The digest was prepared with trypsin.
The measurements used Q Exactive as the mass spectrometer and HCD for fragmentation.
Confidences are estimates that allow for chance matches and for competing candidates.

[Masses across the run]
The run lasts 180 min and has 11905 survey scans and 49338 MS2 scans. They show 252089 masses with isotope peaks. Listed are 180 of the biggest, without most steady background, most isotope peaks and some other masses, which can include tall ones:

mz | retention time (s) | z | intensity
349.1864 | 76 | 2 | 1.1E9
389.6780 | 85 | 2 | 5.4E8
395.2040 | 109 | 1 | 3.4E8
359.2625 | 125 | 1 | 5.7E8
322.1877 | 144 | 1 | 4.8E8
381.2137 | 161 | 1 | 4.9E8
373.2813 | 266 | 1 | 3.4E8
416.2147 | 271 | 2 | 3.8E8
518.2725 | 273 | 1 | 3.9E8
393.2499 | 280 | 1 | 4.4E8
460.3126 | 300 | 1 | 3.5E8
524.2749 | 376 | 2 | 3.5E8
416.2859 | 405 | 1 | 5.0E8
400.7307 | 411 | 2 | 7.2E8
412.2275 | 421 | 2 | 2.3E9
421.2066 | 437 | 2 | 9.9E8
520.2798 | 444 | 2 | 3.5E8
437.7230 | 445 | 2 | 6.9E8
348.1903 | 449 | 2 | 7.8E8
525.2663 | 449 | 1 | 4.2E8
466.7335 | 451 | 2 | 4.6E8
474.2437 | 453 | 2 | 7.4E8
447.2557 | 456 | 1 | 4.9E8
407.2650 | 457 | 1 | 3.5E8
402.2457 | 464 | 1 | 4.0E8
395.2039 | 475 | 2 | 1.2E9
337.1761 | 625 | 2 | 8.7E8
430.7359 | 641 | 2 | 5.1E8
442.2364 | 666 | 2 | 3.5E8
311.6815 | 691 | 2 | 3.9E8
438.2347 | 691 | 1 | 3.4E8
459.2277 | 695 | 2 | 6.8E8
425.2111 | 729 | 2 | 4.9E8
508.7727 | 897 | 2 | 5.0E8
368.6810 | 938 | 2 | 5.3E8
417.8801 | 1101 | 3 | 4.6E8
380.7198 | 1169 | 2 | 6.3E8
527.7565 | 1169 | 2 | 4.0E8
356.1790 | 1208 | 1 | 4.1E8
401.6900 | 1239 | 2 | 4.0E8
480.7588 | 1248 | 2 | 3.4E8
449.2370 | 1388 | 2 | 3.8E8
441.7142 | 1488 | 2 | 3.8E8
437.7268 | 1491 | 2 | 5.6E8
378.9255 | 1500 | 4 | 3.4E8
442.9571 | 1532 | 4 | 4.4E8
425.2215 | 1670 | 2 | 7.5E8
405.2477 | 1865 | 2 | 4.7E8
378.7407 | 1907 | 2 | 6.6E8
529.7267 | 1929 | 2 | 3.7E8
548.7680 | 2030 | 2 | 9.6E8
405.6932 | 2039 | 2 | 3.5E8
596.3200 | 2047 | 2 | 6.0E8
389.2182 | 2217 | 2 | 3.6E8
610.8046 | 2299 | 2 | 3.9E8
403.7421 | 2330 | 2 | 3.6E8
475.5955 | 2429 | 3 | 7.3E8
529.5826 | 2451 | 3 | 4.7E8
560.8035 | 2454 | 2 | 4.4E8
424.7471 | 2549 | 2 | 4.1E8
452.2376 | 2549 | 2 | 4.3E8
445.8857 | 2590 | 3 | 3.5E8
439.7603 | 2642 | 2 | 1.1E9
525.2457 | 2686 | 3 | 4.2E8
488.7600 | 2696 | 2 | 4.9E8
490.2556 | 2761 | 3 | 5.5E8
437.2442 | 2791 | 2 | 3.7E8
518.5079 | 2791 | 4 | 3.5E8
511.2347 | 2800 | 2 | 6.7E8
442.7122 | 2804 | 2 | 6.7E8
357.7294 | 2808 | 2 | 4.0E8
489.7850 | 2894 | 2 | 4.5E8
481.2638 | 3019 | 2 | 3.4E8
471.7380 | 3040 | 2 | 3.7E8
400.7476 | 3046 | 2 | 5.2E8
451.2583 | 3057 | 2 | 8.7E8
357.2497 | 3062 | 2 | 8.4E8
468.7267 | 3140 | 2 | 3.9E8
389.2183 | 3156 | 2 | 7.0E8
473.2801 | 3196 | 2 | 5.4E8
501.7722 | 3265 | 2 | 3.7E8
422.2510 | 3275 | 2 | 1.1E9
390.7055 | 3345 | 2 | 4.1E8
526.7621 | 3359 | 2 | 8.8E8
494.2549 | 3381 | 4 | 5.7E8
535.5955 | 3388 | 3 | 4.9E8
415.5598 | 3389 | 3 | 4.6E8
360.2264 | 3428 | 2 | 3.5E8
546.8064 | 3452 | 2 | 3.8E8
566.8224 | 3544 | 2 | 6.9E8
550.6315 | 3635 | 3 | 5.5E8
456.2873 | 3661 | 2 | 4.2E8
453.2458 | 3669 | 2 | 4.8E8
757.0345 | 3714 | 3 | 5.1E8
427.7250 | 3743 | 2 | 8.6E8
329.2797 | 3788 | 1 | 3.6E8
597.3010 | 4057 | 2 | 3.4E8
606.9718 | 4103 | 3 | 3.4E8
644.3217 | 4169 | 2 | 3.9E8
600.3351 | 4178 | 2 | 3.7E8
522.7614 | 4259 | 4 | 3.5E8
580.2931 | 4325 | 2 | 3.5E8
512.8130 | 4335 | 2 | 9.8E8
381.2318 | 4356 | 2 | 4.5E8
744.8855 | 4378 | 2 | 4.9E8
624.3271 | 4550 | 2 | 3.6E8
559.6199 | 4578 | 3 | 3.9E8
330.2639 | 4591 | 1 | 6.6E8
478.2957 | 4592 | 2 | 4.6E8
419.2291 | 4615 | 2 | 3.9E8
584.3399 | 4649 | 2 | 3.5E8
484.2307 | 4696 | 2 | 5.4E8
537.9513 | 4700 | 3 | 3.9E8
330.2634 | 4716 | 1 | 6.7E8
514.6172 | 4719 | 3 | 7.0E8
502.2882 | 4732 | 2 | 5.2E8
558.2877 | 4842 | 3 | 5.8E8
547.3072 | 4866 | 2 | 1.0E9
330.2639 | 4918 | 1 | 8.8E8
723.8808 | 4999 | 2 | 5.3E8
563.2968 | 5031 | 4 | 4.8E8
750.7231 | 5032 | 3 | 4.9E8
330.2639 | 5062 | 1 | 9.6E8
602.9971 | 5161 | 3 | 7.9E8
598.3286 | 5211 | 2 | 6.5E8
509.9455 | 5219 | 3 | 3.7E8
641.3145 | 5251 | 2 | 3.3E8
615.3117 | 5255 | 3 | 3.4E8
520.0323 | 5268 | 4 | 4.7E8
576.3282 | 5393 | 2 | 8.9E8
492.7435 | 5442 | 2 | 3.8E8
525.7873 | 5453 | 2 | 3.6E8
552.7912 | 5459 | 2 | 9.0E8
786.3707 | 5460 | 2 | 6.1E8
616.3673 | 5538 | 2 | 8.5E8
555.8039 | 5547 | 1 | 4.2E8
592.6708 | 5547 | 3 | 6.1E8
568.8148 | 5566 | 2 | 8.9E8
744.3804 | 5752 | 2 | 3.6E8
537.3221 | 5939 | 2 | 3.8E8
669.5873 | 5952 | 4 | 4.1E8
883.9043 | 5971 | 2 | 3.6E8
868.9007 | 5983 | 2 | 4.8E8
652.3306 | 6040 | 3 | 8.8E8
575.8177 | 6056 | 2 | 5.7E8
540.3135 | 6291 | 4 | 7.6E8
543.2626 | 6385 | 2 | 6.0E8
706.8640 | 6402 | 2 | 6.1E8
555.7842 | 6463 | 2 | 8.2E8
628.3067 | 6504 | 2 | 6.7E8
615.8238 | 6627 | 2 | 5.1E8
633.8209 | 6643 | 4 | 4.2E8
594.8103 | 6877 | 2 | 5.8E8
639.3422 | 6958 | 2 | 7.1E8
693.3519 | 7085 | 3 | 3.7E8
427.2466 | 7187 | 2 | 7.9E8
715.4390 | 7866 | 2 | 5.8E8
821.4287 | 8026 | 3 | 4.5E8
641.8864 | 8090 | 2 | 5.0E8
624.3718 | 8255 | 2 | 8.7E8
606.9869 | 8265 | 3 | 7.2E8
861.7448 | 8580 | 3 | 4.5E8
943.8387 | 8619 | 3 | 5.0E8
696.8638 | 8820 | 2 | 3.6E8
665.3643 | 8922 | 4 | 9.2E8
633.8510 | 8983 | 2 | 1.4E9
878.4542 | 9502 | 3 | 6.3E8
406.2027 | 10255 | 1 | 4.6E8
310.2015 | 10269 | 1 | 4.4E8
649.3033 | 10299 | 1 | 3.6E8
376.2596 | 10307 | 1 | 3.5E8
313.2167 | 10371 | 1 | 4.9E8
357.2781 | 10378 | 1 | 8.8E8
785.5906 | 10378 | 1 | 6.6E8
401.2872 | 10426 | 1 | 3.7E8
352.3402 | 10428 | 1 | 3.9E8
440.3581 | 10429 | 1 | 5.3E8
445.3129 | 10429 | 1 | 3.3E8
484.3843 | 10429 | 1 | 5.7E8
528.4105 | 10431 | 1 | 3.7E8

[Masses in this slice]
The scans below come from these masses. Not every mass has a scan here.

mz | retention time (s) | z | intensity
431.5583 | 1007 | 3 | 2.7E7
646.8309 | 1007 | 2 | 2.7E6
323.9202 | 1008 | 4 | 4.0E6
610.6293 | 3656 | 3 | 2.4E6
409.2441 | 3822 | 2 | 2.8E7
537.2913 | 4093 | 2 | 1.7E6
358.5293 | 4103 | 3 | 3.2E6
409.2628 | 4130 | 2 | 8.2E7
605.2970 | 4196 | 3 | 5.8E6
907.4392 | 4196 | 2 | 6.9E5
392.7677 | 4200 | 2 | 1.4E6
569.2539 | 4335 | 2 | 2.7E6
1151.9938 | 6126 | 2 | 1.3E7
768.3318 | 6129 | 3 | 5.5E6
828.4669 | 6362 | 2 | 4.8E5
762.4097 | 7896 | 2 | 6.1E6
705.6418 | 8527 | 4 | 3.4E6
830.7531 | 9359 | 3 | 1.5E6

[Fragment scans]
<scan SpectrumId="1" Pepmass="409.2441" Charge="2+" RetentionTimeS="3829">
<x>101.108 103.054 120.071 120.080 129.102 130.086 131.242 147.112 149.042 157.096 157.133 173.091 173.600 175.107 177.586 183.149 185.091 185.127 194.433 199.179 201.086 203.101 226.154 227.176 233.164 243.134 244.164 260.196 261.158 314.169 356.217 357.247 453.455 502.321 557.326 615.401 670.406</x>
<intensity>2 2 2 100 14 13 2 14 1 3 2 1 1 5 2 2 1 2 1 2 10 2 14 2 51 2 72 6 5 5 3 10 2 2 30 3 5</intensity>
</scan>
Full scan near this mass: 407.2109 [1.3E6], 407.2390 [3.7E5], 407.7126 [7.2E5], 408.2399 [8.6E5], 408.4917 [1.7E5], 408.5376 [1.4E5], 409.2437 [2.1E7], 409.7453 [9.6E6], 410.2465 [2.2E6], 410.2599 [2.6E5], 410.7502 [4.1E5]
Fragment matches:
147.112	y1
244.164	y2
357.247	y3
557.326	y5
670.406	y6
261.158	b2
129.102	y1-H2O
130.086	y1-NH3
226.154	y2-H2O
233.164	a2
157.133	internal IA-CO
173.091	internal AE-CO
185.127	internal IA
201.086	internal AE
243.134	internal EL
314.169	internal IAE
101.108	immonium K
120.080	immonium F
Interpretation: FIAELPK, probability 95%

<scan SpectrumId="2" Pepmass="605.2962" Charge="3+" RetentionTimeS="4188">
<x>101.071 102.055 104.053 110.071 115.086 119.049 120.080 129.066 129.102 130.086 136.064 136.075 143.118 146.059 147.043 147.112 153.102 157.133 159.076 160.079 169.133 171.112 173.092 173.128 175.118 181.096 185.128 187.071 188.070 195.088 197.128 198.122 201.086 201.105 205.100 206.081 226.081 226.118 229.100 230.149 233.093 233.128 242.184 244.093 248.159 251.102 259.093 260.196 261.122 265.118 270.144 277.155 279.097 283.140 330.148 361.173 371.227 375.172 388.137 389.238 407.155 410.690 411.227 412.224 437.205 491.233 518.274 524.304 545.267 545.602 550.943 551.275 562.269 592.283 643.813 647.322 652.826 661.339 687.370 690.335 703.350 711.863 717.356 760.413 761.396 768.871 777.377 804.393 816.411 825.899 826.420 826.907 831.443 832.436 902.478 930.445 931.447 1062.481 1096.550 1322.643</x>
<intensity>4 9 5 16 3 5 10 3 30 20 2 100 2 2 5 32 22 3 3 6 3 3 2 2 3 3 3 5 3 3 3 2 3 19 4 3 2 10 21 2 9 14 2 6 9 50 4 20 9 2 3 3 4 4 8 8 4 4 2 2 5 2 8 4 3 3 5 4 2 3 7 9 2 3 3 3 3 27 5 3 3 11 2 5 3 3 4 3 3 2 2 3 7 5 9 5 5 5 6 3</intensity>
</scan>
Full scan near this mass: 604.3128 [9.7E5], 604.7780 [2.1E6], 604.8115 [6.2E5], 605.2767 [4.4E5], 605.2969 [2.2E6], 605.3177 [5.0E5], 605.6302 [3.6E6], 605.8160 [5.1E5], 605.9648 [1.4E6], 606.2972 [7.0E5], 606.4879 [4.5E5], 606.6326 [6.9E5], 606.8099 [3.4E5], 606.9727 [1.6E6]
Fragment matches:
147.112	y1
260.196	y2
389.238	y3
647.322	y5
760.413	y6
831.443	y7
902.478	y8
1096.550	y10
661.339	y12^2+
711.863	y13^2+
777.377	y14^2+
550.943	y15^3+
261.122	b2
129.102	y1-H2O
130.086	y1-NH3
242.184	y2-H2O
371.227	y3-H2O
652.826	y12-NH3^2+
703.350	y13-NH3^2+
768.871	y14-NH3^2+
233.128	a2
157.133	internal AL-CO
185.128	internal AL
195.088	internal GH
198.122	internal PQ-CO
201.105	internal PM-CO
205.100	internal MT-CO
226.118	internal PQ
229.100	internal PM
233.093	internal MT
259.093	internal EE
283.140	internal PQG
330.148	internal PMT
388.137	internal EEE
491.233	internal PQGHA
562.269	internal PQGHAA
101.071	immonium Q
102.055	immonium E
104.053	immonium M
110.071	immonium H
136.075	immonium Y
551.275	y15^3+ isotope
Interpretation: YPMTPQGHAALEEELK, probability 99%

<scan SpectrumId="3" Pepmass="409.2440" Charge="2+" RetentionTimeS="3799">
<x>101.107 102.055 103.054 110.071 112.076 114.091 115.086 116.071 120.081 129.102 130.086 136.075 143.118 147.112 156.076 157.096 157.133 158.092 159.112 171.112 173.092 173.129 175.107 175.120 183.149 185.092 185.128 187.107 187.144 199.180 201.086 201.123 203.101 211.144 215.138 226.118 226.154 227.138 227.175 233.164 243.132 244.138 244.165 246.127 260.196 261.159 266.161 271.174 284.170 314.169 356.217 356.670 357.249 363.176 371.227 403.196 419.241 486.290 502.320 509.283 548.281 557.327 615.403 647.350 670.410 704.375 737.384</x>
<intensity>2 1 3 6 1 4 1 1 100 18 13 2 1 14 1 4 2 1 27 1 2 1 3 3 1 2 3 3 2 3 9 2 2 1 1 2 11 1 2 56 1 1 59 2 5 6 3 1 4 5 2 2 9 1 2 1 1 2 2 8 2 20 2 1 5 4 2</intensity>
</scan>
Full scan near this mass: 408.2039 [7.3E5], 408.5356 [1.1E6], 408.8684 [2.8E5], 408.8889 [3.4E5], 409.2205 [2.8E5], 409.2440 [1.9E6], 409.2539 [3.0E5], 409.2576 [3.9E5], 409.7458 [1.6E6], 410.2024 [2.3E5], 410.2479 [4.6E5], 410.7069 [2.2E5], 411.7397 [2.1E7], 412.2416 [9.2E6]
Same precursor as scan 1. Recurring here: that scan's b2, y1, y2, y3, y5 and y6.
Fragment matches:
147.112	y1
244.165	y2
357.249	y3
486.290	y4
557.327	y5
670.410	y6
261.159	b2
129.102	y1-H2O
130.086	y1-NH3
226.154	y2-H2O
227.138	y2-NH3
233.164	a2
157.133	internal IA-CO
173.092	internal AE-CO
183.149	internal LP-CO
185.128	internal IA
201.086	internal AE
211.144	internal LP
215.138	internal EL-CO
243.132	internal EL
314.169	internal IAE
101.107	immonium K
102.055	immonium E
120.081	immonium F
Interpretation: FIAELPK, probability 99%

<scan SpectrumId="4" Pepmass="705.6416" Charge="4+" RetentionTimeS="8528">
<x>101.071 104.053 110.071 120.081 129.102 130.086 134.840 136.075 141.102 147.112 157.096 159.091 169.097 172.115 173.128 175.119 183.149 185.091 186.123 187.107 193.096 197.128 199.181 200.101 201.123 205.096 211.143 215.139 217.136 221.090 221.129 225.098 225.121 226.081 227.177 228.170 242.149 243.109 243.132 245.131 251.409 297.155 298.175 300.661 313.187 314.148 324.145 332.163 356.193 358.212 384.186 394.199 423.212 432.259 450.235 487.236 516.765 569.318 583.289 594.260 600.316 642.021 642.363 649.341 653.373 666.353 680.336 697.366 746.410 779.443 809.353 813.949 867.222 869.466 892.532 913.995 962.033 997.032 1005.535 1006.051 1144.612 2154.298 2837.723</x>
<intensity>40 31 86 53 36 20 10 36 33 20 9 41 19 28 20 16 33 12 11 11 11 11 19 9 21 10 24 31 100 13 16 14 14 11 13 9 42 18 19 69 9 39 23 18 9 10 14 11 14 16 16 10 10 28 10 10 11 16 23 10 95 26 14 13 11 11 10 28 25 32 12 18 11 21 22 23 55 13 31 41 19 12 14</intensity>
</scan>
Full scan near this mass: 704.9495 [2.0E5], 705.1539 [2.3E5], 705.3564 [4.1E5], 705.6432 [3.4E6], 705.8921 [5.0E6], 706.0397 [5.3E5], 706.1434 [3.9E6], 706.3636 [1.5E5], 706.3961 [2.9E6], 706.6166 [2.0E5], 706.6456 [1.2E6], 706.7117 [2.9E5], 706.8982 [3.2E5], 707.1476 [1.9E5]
Fragment matches:
147.112	y1
432.259	y3
569.318	y4
779.443	y6
892.532	y7
1144.612	y9
813.949	y13^2+
962.033	y16^2+
1005.535	y17^2+
245.131	b2
358.212	b3
600.316	b5
697.366	b6
129.102	y1-H2O
130.086	y1-NH3
228.170	y2-H2O
869.466	y14-NH3^2+
997.032	y17-NH3^2+
583.289	b5-NH3
680.336	b6-NH3
217.136	a2
141.102	internal PA-CO
157.096	internal SP-CO
169.097	internal PA
173.128	internal LS-CO
183.149	internal PL-CO
185.091	internal SP
200.101	internal AQ
201.123	internal LS
211.143	internal PL
242.149	internal IQ
243.109	internal QN
297.155	internal PAQ
298.175	internal PLS
313.187	internal AQL
324.145	internal HW
356.193	internal IQN
384.186	internal SPAQ
423.212	internal HWV
666.353	internal PAQLQQ
101.071	immonium Q
104.053	immonium M
110.071	immonium H
159.091	immonium W
Interpretation: MLIQNPLSPAQLQQLHDLPIHWVK, probability 99%

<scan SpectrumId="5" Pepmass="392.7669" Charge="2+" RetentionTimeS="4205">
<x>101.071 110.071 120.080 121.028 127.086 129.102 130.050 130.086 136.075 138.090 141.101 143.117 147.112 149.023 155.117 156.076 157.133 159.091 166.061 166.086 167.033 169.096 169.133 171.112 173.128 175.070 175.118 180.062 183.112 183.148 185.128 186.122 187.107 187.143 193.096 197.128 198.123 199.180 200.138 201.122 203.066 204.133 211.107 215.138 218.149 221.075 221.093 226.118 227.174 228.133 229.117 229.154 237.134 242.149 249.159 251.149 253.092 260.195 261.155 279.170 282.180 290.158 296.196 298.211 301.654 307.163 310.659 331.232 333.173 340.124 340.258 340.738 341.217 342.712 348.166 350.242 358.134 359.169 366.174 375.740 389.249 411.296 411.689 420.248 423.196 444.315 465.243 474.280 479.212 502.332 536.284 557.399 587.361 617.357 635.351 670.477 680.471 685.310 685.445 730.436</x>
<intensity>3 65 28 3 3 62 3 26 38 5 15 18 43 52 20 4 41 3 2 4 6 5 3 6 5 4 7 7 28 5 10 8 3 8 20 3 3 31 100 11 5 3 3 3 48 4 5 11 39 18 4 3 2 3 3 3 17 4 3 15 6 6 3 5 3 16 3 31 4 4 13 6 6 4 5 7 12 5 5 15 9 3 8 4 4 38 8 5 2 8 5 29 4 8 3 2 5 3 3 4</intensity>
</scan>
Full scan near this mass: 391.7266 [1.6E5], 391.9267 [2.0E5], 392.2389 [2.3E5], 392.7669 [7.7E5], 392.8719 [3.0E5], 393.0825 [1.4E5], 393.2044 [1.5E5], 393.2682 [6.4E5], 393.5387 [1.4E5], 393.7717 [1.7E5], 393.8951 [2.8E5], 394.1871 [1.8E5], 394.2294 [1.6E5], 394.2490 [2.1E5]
Fragment matches:
147.112	y1
218.149	y2
331.232	y3
444.315	y4
557.399	y5
670.477	y6
228.133	b2
341.217	b3
129.102	y1-H2O
130.086	y1-NH3
201.122	y2-NH3
211.107	b2-NH3
200.138	a2
298.211	internal LLA
340.258	internal LIL
411.296	internal ILLA
Interpretation: NLILLAK, probability 99%

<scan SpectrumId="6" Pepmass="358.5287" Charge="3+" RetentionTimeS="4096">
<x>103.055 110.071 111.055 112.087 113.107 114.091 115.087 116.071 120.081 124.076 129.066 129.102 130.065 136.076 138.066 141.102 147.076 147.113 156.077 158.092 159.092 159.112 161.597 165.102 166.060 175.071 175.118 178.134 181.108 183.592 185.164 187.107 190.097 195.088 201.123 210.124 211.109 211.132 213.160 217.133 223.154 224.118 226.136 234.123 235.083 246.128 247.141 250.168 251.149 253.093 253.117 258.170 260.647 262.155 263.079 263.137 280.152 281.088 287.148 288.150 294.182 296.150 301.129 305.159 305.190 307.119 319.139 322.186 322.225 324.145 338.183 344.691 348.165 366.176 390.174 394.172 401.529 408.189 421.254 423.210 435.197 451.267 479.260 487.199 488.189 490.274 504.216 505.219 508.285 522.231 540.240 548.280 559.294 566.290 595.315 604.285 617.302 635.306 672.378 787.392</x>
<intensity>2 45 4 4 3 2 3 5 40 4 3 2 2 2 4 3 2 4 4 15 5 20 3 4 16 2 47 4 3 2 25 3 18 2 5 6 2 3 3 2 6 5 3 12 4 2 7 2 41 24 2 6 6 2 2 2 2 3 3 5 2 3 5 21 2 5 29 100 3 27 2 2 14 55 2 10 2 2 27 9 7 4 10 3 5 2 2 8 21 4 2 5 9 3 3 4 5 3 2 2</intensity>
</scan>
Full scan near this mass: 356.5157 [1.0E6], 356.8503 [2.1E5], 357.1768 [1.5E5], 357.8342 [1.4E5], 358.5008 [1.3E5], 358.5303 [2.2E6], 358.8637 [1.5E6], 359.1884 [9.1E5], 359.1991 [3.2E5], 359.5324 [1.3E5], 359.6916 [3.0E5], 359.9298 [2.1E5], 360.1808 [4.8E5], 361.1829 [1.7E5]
Fragment matches:
175.118	y1
322.186	y2
161.597	y2^2+
421.254	y3
211.132	y3^2+
508.285	y4
595.315	y5
251.149	b2
366.176	b3
183.592	b3^2+
479.260	b4
566.290	b5
158.092	y1-NH3
305.159	y2-NH3
490.274	y4-H2O
348.165	b3-H2O
548.280	b5-H2O
635.306	b6-H2O
223.154	a2
338.183	a3
451.267	a4
147.076	internal SS-CO
159.112	internal SV-CO
175.071	internal SS
187.107	internal SV
201.123	internal LS
247.141	internal VF
253.093	internal HD
110.071	immonium H
112.087	immonium R-NH3
120.081	immonium F
Interpretation: LHDLSSVFR, probability 99%

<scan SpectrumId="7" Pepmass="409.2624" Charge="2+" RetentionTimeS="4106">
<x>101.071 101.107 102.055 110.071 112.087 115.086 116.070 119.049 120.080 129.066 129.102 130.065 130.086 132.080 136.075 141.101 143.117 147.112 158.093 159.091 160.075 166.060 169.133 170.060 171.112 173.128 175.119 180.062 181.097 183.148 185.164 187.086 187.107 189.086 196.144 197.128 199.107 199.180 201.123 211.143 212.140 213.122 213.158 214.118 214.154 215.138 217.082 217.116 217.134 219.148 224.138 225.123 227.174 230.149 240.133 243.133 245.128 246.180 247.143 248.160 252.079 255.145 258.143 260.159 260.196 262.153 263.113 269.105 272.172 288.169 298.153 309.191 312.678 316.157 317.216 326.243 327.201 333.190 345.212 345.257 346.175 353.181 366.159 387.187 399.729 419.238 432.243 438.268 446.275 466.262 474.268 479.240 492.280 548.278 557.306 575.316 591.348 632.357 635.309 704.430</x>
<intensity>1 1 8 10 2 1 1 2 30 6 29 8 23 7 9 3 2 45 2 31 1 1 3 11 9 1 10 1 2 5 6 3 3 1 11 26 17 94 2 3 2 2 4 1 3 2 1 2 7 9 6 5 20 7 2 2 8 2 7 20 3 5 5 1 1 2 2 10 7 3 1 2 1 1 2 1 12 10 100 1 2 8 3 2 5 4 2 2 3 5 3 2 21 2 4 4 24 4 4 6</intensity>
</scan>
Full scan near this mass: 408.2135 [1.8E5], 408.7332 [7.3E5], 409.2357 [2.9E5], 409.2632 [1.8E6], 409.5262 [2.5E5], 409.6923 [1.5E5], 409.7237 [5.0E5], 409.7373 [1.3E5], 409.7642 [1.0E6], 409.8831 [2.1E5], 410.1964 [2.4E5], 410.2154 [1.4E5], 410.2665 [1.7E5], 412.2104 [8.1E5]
Fragment matches:
147.112	y1
248.160	y2
345.212	y3
492.280	y4
591.348	y5
704.430	y6
227.174	b2
326.243	b3
129.102	y1-H2O
130.086	y1-NH3
230.149	y2-H2O
327.201	y3-H2O
474.268	y4-H2O
199.180	a2
171.112	internal PT-CO
181.097	internal PT-H2O
185.164	internal IV-CO
199.107	internal PT
213.158	internal IV
217.134	internal FP-CO
219.148	internal VF-CO
245.128	internal FP
247.143	internal VF
346.175	internal FPT
101.107	immonium K
120.080	immonium F
Interpretation: LIVFPTK, probability 99%

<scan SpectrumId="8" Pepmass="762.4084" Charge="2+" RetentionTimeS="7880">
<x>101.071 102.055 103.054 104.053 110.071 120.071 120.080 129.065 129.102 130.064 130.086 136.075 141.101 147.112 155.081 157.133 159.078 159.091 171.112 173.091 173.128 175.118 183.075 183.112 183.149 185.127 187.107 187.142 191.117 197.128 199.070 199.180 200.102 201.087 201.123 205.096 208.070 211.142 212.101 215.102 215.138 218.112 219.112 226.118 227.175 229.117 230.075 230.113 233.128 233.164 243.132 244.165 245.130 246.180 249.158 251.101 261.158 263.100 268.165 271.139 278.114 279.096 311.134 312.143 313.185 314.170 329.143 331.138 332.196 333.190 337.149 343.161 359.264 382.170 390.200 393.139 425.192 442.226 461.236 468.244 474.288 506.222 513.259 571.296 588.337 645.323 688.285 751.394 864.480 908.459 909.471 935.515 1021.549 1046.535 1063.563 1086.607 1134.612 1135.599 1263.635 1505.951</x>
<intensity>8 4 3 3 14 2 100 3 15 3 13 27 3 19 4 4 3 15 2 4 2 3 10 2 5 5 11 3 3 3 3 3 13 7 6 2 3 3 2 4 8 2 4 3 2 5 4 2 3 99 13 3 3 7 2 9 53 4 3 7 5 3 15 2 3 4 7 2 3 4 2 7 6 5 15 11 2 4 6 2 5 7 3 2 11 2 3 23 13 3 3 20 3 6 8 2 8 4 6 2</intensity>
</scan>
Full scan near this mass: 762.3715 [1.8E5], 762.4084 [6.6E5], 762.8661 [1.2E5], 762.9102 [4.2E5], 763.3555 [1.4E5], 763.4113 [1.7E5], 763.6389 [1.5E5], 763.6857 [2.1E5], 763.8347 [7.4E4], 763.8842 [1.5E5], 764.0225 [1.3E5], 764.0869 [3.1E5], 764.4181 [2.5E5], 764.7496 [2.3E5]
Fragment matches:
147.112	y1
246.180	y2
359.264	y3
474.288	y4
588.337	y5
751.394	y6
864.480	y7
935.515	y8
1063.563	y9
1134.612	y10
261.158	b2
390.200	b3
461.236	b4
129.102	y1-H2O
130.086	y1-NH3
233.164	a2
157.133	internal AL-CO
173.091	internal EA-CO
183.075	internal EA-H2O
185.127	internal AL
200.102	internal AQ
201.087	internal EA
201.123	internal DL-CO
215.138	internal LE-CO
229.117	internal DL
230.075	internal ND
243.132	internal LE
271.139	internal AQA
278.114	internal YN
311.134	internal EAQ-H2O
313.185	internal QAL
314.170	internal LEA
329.143	internal EAQ
343.161	internal NDL
393.139	internal YND
442.226	internal LEAQ
506.222	internal LYND
101.071	immonium Q
102.055	immonium E
120.080	immonium F
136.075	immonium Y
Interpretation: FLEAQALYNDLVK, probability 99%

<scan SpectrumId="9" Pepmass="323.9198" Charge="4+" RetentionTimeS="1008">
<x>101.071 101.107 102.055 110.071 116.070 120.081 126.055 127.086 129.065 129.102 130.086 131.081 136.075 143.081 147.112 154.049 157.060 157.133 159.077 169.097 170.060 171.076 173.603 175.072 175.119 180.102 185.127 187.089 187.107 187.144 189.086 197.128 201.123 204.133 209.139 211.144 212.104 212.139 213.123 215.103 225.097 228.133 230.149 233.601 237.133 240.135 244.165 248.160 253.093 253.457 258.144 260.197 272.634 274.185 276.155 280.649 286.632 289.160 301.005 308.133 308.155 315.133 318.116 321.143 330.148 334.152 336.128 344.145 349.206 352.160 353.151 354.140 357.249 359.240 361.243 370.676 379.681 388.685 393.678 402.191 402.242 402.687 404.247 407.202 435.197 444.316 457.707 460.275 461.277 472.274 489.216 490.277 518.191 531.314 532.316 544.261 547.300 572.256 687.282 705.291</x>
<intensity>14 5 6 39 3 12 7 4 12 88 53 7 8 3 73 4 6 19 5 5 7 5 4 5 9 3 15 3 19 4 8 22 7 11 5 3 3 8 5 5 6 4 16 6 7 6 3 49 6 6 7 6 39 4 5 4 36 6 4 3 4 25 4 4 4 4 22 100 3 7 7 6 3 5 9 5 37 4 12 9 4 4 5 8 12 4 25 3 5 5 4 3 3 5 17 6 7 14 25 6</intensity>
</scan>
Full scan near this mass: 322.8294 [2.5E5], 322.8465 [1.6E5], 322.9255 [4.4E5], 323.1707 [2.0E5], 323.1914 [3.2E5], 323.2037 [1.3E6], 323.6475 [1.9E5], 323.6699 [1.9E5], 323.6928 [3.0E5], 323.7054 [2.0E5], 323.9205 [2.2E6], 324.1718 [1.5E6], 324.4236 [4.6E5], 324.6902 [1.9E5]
Fragment matches:
147.112	y1
248.160	y2
361.243	y3
354.140	b3
705.291	b6
353.151	b6^2+
402.687	b7^2+
129.102	y1-H2O
130.086	y1-NH3
230.149	y2-H2O
116.070	y2-NH3^2+
472.274	y4-NH3
336.128	b3-H2O
435.197	b4-H2O
572.256	b5-H2O
286.632	b5-H2O^2+
687.282	b6-H2O
344.145	b6-H2O^2+
393.678	b7-H2O^2+
457.707	b8-H2O^2+
102.055	a1
189.086	a2
187.107	internal DV-CO
209.139	internal HV-CO
215.103	internal DV
225.097	internal SH
228.133	internal VQ
237.133	internal HV
253.093	internal HD
352.160	internal VHD
489.216	internal HVHD
101.071	immonium Q
101.107	immonium K
110.071	immonium H
Interpretation: ESHVHDVQITK, probability 99%

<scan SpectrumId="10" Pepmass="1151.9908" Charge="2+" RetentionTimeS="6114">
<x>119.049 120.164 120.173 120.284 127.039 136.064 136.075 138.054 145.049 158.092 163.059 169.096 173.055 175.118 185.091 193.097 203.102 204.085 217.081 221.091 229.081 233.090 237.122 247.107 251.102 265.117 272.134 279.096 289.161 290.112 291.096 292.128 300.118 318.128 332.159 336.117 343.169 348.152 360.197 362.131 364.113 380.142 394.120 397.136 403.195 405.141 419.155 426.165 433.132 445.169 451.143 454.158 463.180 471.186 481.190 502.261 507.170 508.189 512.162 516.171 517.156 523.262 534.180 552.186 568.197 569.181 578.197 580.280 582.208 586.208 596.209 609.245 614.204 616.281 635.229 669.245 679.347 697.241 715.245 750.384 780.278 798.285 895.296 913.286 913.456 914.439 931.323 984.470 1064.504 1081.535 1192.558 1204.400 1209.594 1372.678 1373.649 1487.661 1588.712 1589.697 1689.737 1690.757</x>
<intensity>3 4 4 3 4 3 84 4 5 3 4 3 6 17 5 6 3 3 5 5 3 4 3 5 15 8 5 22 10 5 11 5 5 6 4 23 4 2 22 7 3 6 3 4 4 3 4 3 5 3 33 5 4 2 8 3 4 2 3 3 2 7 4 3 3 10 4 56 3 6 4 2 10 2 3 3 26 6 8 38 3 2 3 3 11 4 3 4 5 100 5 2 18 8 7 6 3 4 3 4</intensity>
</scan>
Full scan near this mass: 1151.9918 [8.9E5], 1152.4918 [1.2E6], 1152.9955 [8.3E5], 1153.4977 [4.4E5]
Fragment matches:
175.118	y1
289.161	y2
360.197	y3
523.262	y4
580.280	y5
679.347	y6
750.384	y7
913.456	y8
1081.535	y10
1209.594	y11
173.055	b2
336.117	b3
451.143	b4
614.204	b5
715.245	b6
931.323	b8
158.092	y1-NH3
272.134	y2-NH3
343.169	y3-NH3
1064.504	y10-NH3
1192.558	y11-NH3
433.132	b4-H2O
697.241	b6-H2O
798.285	b7-H2O
586.208	a5
169.096	internal PA
185.091	internal TT-H2O
193.097	internal GY-CO
203.102	internal TT
217.081	internal TD
221.091	internal GY
237.122	internal YT-CO
247.107	internal YT-H2O
251.102	internal YD-CO
265.117	internal YT
279.096	internal YD
292.128	internal YQ
300.118	internal TTD-H2O
318.128	internal TTD
332.159	internal PAY
362.131	internal DYT-H2O
380.142	internal DYT
403.195	internal PAYA
481.190	internal DYTT
502.261	internal PAYAV
136.075	immonium Y
Interpretation: DGYDYTTDYQPAYAVGYANR, probability 99%

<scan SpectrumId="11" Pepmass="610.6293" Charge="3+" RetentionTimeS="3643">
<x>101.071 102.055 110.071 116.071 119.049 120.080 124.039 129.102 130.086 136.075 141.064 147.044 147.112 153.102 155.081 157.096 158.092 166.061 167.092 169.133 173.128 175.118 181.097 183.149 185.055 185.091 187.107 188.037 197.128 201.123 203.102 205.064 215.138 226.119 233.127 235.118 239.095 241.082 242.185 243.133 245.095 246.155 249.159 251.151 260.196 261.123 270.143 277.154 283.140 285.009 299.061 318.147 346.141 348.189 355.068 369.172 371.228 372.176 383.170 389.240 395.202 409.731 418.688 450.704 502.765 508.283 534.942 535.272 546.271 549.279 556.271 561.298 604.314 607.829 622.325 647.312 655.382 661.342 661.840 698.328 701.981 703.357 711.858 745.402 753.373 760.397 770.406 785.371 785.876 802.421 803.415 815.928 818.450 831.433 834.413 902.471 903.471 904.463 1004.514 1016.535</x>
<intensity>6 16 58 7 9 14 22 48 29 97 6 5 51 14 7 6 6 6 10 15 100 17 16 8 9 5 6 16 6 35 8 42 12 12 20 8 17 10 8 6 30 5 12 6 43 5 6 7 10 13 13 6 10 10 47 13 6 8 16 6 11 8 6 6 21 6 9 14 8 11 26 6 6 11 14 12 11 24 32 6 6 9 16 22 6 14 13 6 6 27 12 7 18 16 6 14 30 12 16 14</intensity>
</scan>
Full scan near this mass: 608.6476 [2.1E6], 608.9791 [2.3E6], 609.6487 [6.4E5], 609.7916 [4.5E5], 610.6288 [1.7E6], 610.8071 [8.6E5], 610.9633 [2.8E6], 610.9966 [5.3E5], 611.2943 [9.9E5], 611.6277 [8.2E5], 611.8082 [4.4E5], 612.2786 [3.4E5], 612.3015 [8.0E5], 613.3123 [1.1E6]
Compared with scan 2, the neutral mass is about 16.00 Da heavier. Shared peaks include that scan's y2, y3, y5, y6, y7, y8, y12^2+ and y13^2+. Shifted by that mass, divided by the ion's charge: that scan's y14^2+ to 785.371, y15^3+ to 556.271.
Fragment matches:
147.112	y1
260.196	y2
389.240	y3
647.312	y5
760.397	y6
831.433	y7
902.471	y8
661.342	y12^2+
711.858	y13^2+
785.371	y14^2+
556.271	y15^3+
261.123	b2
129.102	y1-H2O
130.086	y1-NH3
242.185	y2-H2O
371.228	y3-H2O
703.357	y13-NH3^2+
753.373	y14-CH4SO^2+
233.127	a2
283.140	internal PQG
346.141	internal PM[+15.9949]T
372.176	internal LEE
101.071	immonium Q
102.055	immonium E
110.071	immonium H
136.075	immonium Y
661.840	y12^2+ isotope
785.876	y14^2+ isotope
Interpretation: YPM[+15.9949]TPQGHAALEEELK, probability 99%

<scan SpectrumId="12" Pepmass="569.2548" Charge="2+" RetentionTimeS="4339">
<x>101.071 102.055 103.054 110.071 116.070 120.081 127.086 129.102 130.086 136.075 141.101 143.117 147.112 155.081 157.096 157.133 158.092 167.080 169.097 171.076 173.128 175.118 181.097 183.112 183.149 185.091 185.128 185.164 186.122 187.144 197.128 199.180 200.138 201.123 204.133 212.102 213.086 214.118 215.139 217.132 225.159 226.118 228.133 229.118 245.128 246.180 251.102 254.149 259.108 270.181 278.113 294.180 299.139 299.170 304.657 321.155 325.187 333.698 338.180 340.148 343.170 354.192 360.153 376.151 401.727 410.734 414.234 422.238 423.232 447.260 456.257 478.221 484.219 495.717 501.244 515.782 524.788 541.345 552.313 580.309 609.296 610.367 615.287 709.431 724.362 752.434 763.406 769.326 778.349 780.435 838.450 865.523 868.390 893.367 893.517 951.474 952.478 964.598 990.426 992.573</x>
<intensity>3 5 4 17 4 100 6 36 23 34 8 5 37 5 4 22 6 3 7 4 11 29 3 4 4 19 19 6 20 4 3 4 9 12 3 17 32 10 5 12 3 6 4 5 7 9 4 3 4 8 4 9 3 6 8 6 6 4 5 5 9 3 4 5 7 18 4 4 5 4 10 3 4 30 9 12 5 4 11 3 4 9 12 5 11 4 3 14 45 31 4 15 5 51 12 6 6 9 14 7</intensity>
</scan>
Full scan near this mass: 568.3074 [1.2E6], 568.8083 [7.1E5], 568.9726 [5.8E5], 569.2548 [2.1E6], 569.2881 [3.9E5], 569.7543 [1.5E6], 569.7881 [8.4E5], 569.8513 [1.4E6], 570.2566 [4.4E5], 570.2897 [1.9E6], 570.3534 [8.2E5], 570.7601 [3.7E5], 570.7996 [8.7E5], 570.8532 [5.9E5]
Fragment matches:
175.118	y1
338.180	y2
501.244	y3
615.287	y4
778.349	y5
893.367	y6
990.426	y7
495.717	y7^2+
245.128	b2
360.153	b3
158.092	y1-NH3
321.155	y2-NH3
484.219	y3-NH3
217.132	a2
376.151	internal PDY
120.081	immonium F
136.075	immonium Y
Interpretation: FPDYNYYR, probability 99%

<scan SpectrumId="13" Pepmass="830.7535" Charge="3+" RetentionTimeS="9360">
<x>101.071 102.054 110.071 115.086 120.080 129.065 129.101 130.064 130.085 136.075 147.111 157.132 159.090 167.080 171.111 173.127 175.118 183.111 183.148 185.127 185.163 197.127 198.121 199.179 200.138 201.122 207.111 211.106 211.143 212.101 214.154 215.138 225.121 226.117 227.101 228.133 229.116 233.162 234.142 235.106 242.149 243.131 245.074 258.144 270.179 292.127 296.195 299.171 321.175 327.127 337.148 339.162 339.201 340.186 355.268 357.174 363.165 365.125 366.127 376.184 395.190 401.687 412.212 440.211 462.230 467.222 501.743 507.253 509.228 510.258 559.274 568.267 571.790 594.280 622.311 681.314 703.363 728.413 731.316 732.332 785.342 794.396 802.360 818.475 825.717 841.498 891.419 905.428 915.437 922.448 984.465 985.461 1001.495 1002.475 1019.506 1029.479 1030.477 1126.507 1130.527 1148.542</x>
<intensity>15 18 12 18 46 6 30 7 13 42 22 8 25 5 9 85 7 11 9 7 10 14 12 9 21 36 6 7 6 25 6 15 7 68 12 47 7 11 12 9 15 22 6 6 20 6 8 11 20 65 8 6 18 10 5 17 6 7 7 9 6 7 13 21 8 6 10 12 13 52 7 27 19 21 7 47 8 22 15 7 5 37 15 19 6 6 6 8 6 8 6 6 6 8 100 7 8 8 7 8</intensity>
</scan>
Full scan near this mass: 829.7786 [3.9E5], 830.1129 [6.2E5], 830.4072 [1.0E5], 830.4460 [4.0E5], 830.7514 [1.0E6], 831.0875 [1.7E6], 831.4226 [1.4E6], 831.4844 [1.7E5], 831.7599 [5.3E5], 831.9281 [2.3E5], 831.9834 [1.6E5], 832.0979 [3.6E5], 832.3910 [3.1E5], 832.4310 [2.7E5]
Fragment matches:
147.111	y1
234.142	y2
321.175	y3
507.253	y4
594.280	y5
681.314	y6
794.396	y7
922.448	y8
1019.506	y9
510.258	y9^2+
1148.542	y10
201.122	b2
412.212	b4
1002.475	b9
129.101	y1-H2O
130.085	y1-NH3
905.428	y8-NH3
1001.495	y9-H2O
501.743	y9-NH3^2+
1130.527	y10-H2O
183.111	b2-H2O
395.190	b4-NH3
509.228	b5-H2O
622.311	b6-H2O
984.465	b9-H2O
985.461	b9-NH3
173.127	a2
270.179	a3
157.132	internal AL-CO
183.148	internal LP-CO
185.127	internal AL
198.121	internal PQ-CO
200.138	internal LN-CO
207.111	internal YA-CO
211.143	internal LP
212.101	internal PN
214.154	internal IQ-CO
215.138	internal LE-CO
225.121	internal LE-H2O
226.117	internal PQ
227.101	internal EP
228.133	internal LN
229.116	internal DI
235.106	internal YA
242.149	internal IQ
243.131	internal LE
292.127	internal QY
299.171	internal ALN
327.127	internal PND
339.201	internal PQI
340.186	internal LEP
357.174	internal DIQ
363.165	internal QYA
440.211	internal LPND
462.230	internal YALN
568.267	internal PNDIQ
101.071	immonium Q
102.054	immonium E
136.075	immonium Y
159.090	immonium W
Interpretation: SLPNDIQYALNLEPQISSWSSK, probability 99%

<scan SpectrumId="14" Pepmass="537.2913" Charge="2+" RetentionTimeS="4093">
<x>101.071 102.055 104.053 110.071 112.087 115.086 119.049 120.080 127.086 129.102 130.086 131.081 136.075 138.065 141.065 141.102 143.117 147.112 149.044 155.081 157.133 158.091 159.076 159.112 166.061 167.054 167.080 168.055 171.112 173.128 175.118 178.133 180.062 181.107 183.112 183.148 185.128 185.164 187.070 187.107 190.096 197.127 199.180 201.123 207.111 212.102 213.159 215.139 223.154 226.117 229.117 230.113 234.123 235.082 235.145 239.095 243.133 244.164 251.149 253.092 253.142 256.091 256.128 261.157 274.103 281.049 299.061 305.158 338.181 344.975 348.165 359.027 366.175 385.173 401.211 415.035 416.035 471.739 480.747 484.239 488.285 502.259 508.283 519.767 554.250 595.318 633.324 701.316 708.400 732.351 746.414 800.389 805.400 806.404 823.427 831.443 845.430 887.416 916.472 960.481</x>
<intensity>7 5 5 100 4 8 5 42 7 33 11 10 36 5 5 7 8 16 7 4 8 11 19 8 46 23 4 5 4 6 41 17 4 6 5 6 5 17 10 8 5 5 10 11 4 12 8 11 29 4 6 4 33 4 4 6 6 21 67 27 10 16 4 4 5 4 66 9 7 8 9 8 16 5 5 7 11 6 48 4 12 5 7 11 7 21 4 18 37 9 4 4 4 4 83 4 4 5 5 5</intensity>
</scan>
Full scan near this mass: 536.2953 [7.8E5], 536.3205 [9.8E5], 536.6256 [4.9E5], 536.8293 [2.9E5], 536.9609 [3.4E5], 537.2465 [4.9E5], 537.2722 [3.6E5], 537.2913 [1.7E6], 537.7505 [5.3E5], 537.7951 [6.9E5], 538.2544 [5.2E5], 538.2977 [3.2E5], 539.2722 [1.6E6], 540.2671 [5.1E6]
The same neutral mass as scan 6, in a different charge state and at about the same time. Shared peaks include scan 6's b2, b3, y1, y4 and y5.
Fragment matches:
175.118	y1
508.283	y4
595.318	y5
708.400	y6
823.427	y7
960.481	y8
480.747	y8^2+
251.149	b2
366.175	b3
158.091	y1-NH3
305.158	y2-NH3
806.404	y7-NH3
471.739	y8-H2O^2+
348.165	b3-H2O
223.154	a2
338.181	a3
110.071	immonium H
112.087	immonium R-NH3
120.080	immonium F
Interpretation: LHDLSSVFR, probability 99%

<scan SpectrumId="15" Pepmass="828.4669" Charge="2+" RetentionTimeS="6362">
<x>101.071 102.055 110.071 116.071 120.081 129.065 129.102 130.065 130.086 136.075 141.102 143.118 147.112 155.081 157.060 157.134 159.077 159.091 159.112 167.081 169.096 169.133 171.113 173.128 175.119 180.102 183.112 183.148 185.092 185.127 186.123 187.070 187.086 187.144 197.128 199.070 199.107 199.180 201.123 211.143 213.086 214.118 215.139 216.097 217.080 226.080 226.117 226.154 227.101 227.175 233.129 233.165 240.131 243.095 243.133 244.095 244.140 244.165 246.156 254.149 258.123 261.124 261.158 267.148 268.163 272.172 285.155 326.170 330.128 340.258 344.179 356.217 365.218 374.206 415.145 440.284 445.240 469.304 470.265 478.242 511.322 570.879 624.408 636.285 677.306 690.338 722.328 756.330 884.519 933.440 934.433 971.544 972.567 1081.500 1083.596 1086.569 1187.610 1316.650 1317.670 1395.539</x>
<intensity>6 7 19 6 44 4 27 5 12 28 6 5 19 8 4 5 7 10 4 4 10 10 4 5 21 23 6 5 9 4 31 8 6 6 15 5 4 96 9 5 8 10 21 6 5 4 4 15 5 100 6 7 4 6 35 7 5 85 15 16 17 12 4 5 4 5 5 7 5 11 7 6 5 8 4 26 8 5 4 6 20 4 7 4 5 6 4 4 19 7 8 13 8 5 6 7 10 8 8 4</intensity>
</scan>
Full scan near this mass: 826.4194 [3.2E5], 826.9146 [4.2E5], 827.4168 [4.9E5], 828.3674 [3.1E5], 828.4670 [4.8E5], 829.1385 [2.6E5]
Fragment matches:
147.112	y1
244.165	y2
440.284	y4
511.322	y5
624.408	y6
884.519	y8
971.544	y9
1086.569	y10
1187.610	y11
1316.650	y12
227.175	b2
340.258	b3
469.304	b4
129.102	y1-H2O
130.086	y1-NH3
226.154	y2-H2O
199.180	a2
268.163	internal APV
326.170	internal IET-H2O
344.179	internal IET
356.217	internal LIE
365.218	internal APVP
374.206	internal PYL
445.240	internal PYLA
102.055	immonium E
136.075	immonium Y
Interpretation: ILIETDSPYLAPVPK, probability 99%

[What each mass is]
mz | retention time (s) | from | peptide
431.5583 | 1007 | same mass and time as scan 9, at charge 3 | ESHVHDVQITK
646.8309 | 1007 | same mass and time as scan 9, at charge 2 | ESHVHDVQITK
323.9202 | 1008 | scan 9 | ESHVHDVQITK
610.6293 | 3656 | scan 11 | YPM[+15.9949]TPQGHAALEEELK
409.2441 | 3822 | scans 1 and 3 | FIAELPK
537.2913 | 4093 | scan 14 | LHDLSSVFR
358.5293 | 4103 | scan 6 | LHDLSSVFR
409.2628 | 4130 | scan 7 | LIVFPTK
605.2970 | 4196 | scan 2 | YPMTPQGHAALEEELK
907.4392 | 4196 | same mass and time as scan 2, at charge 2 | YPMTPQGHAALEEELK
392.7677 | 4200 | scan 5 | NLILLAK
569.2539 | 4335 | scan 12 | FPDYNYYR
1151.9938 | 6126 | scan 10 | DGYDYTTDYQPAYAVGYANR
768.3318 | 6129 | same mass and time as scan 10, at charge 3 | DGYDYTTDYQPAYAVGYANR
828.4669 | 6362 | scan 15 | ILIETDSPYLAPVPK
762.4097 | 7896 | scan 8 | FLEAQALYNDLVK
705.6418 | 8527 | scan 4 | MLIQNPLSPAQLQQLHDLPIHWVK
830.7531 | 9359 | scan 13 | SLPNDIQYALNLEPQISSWSSK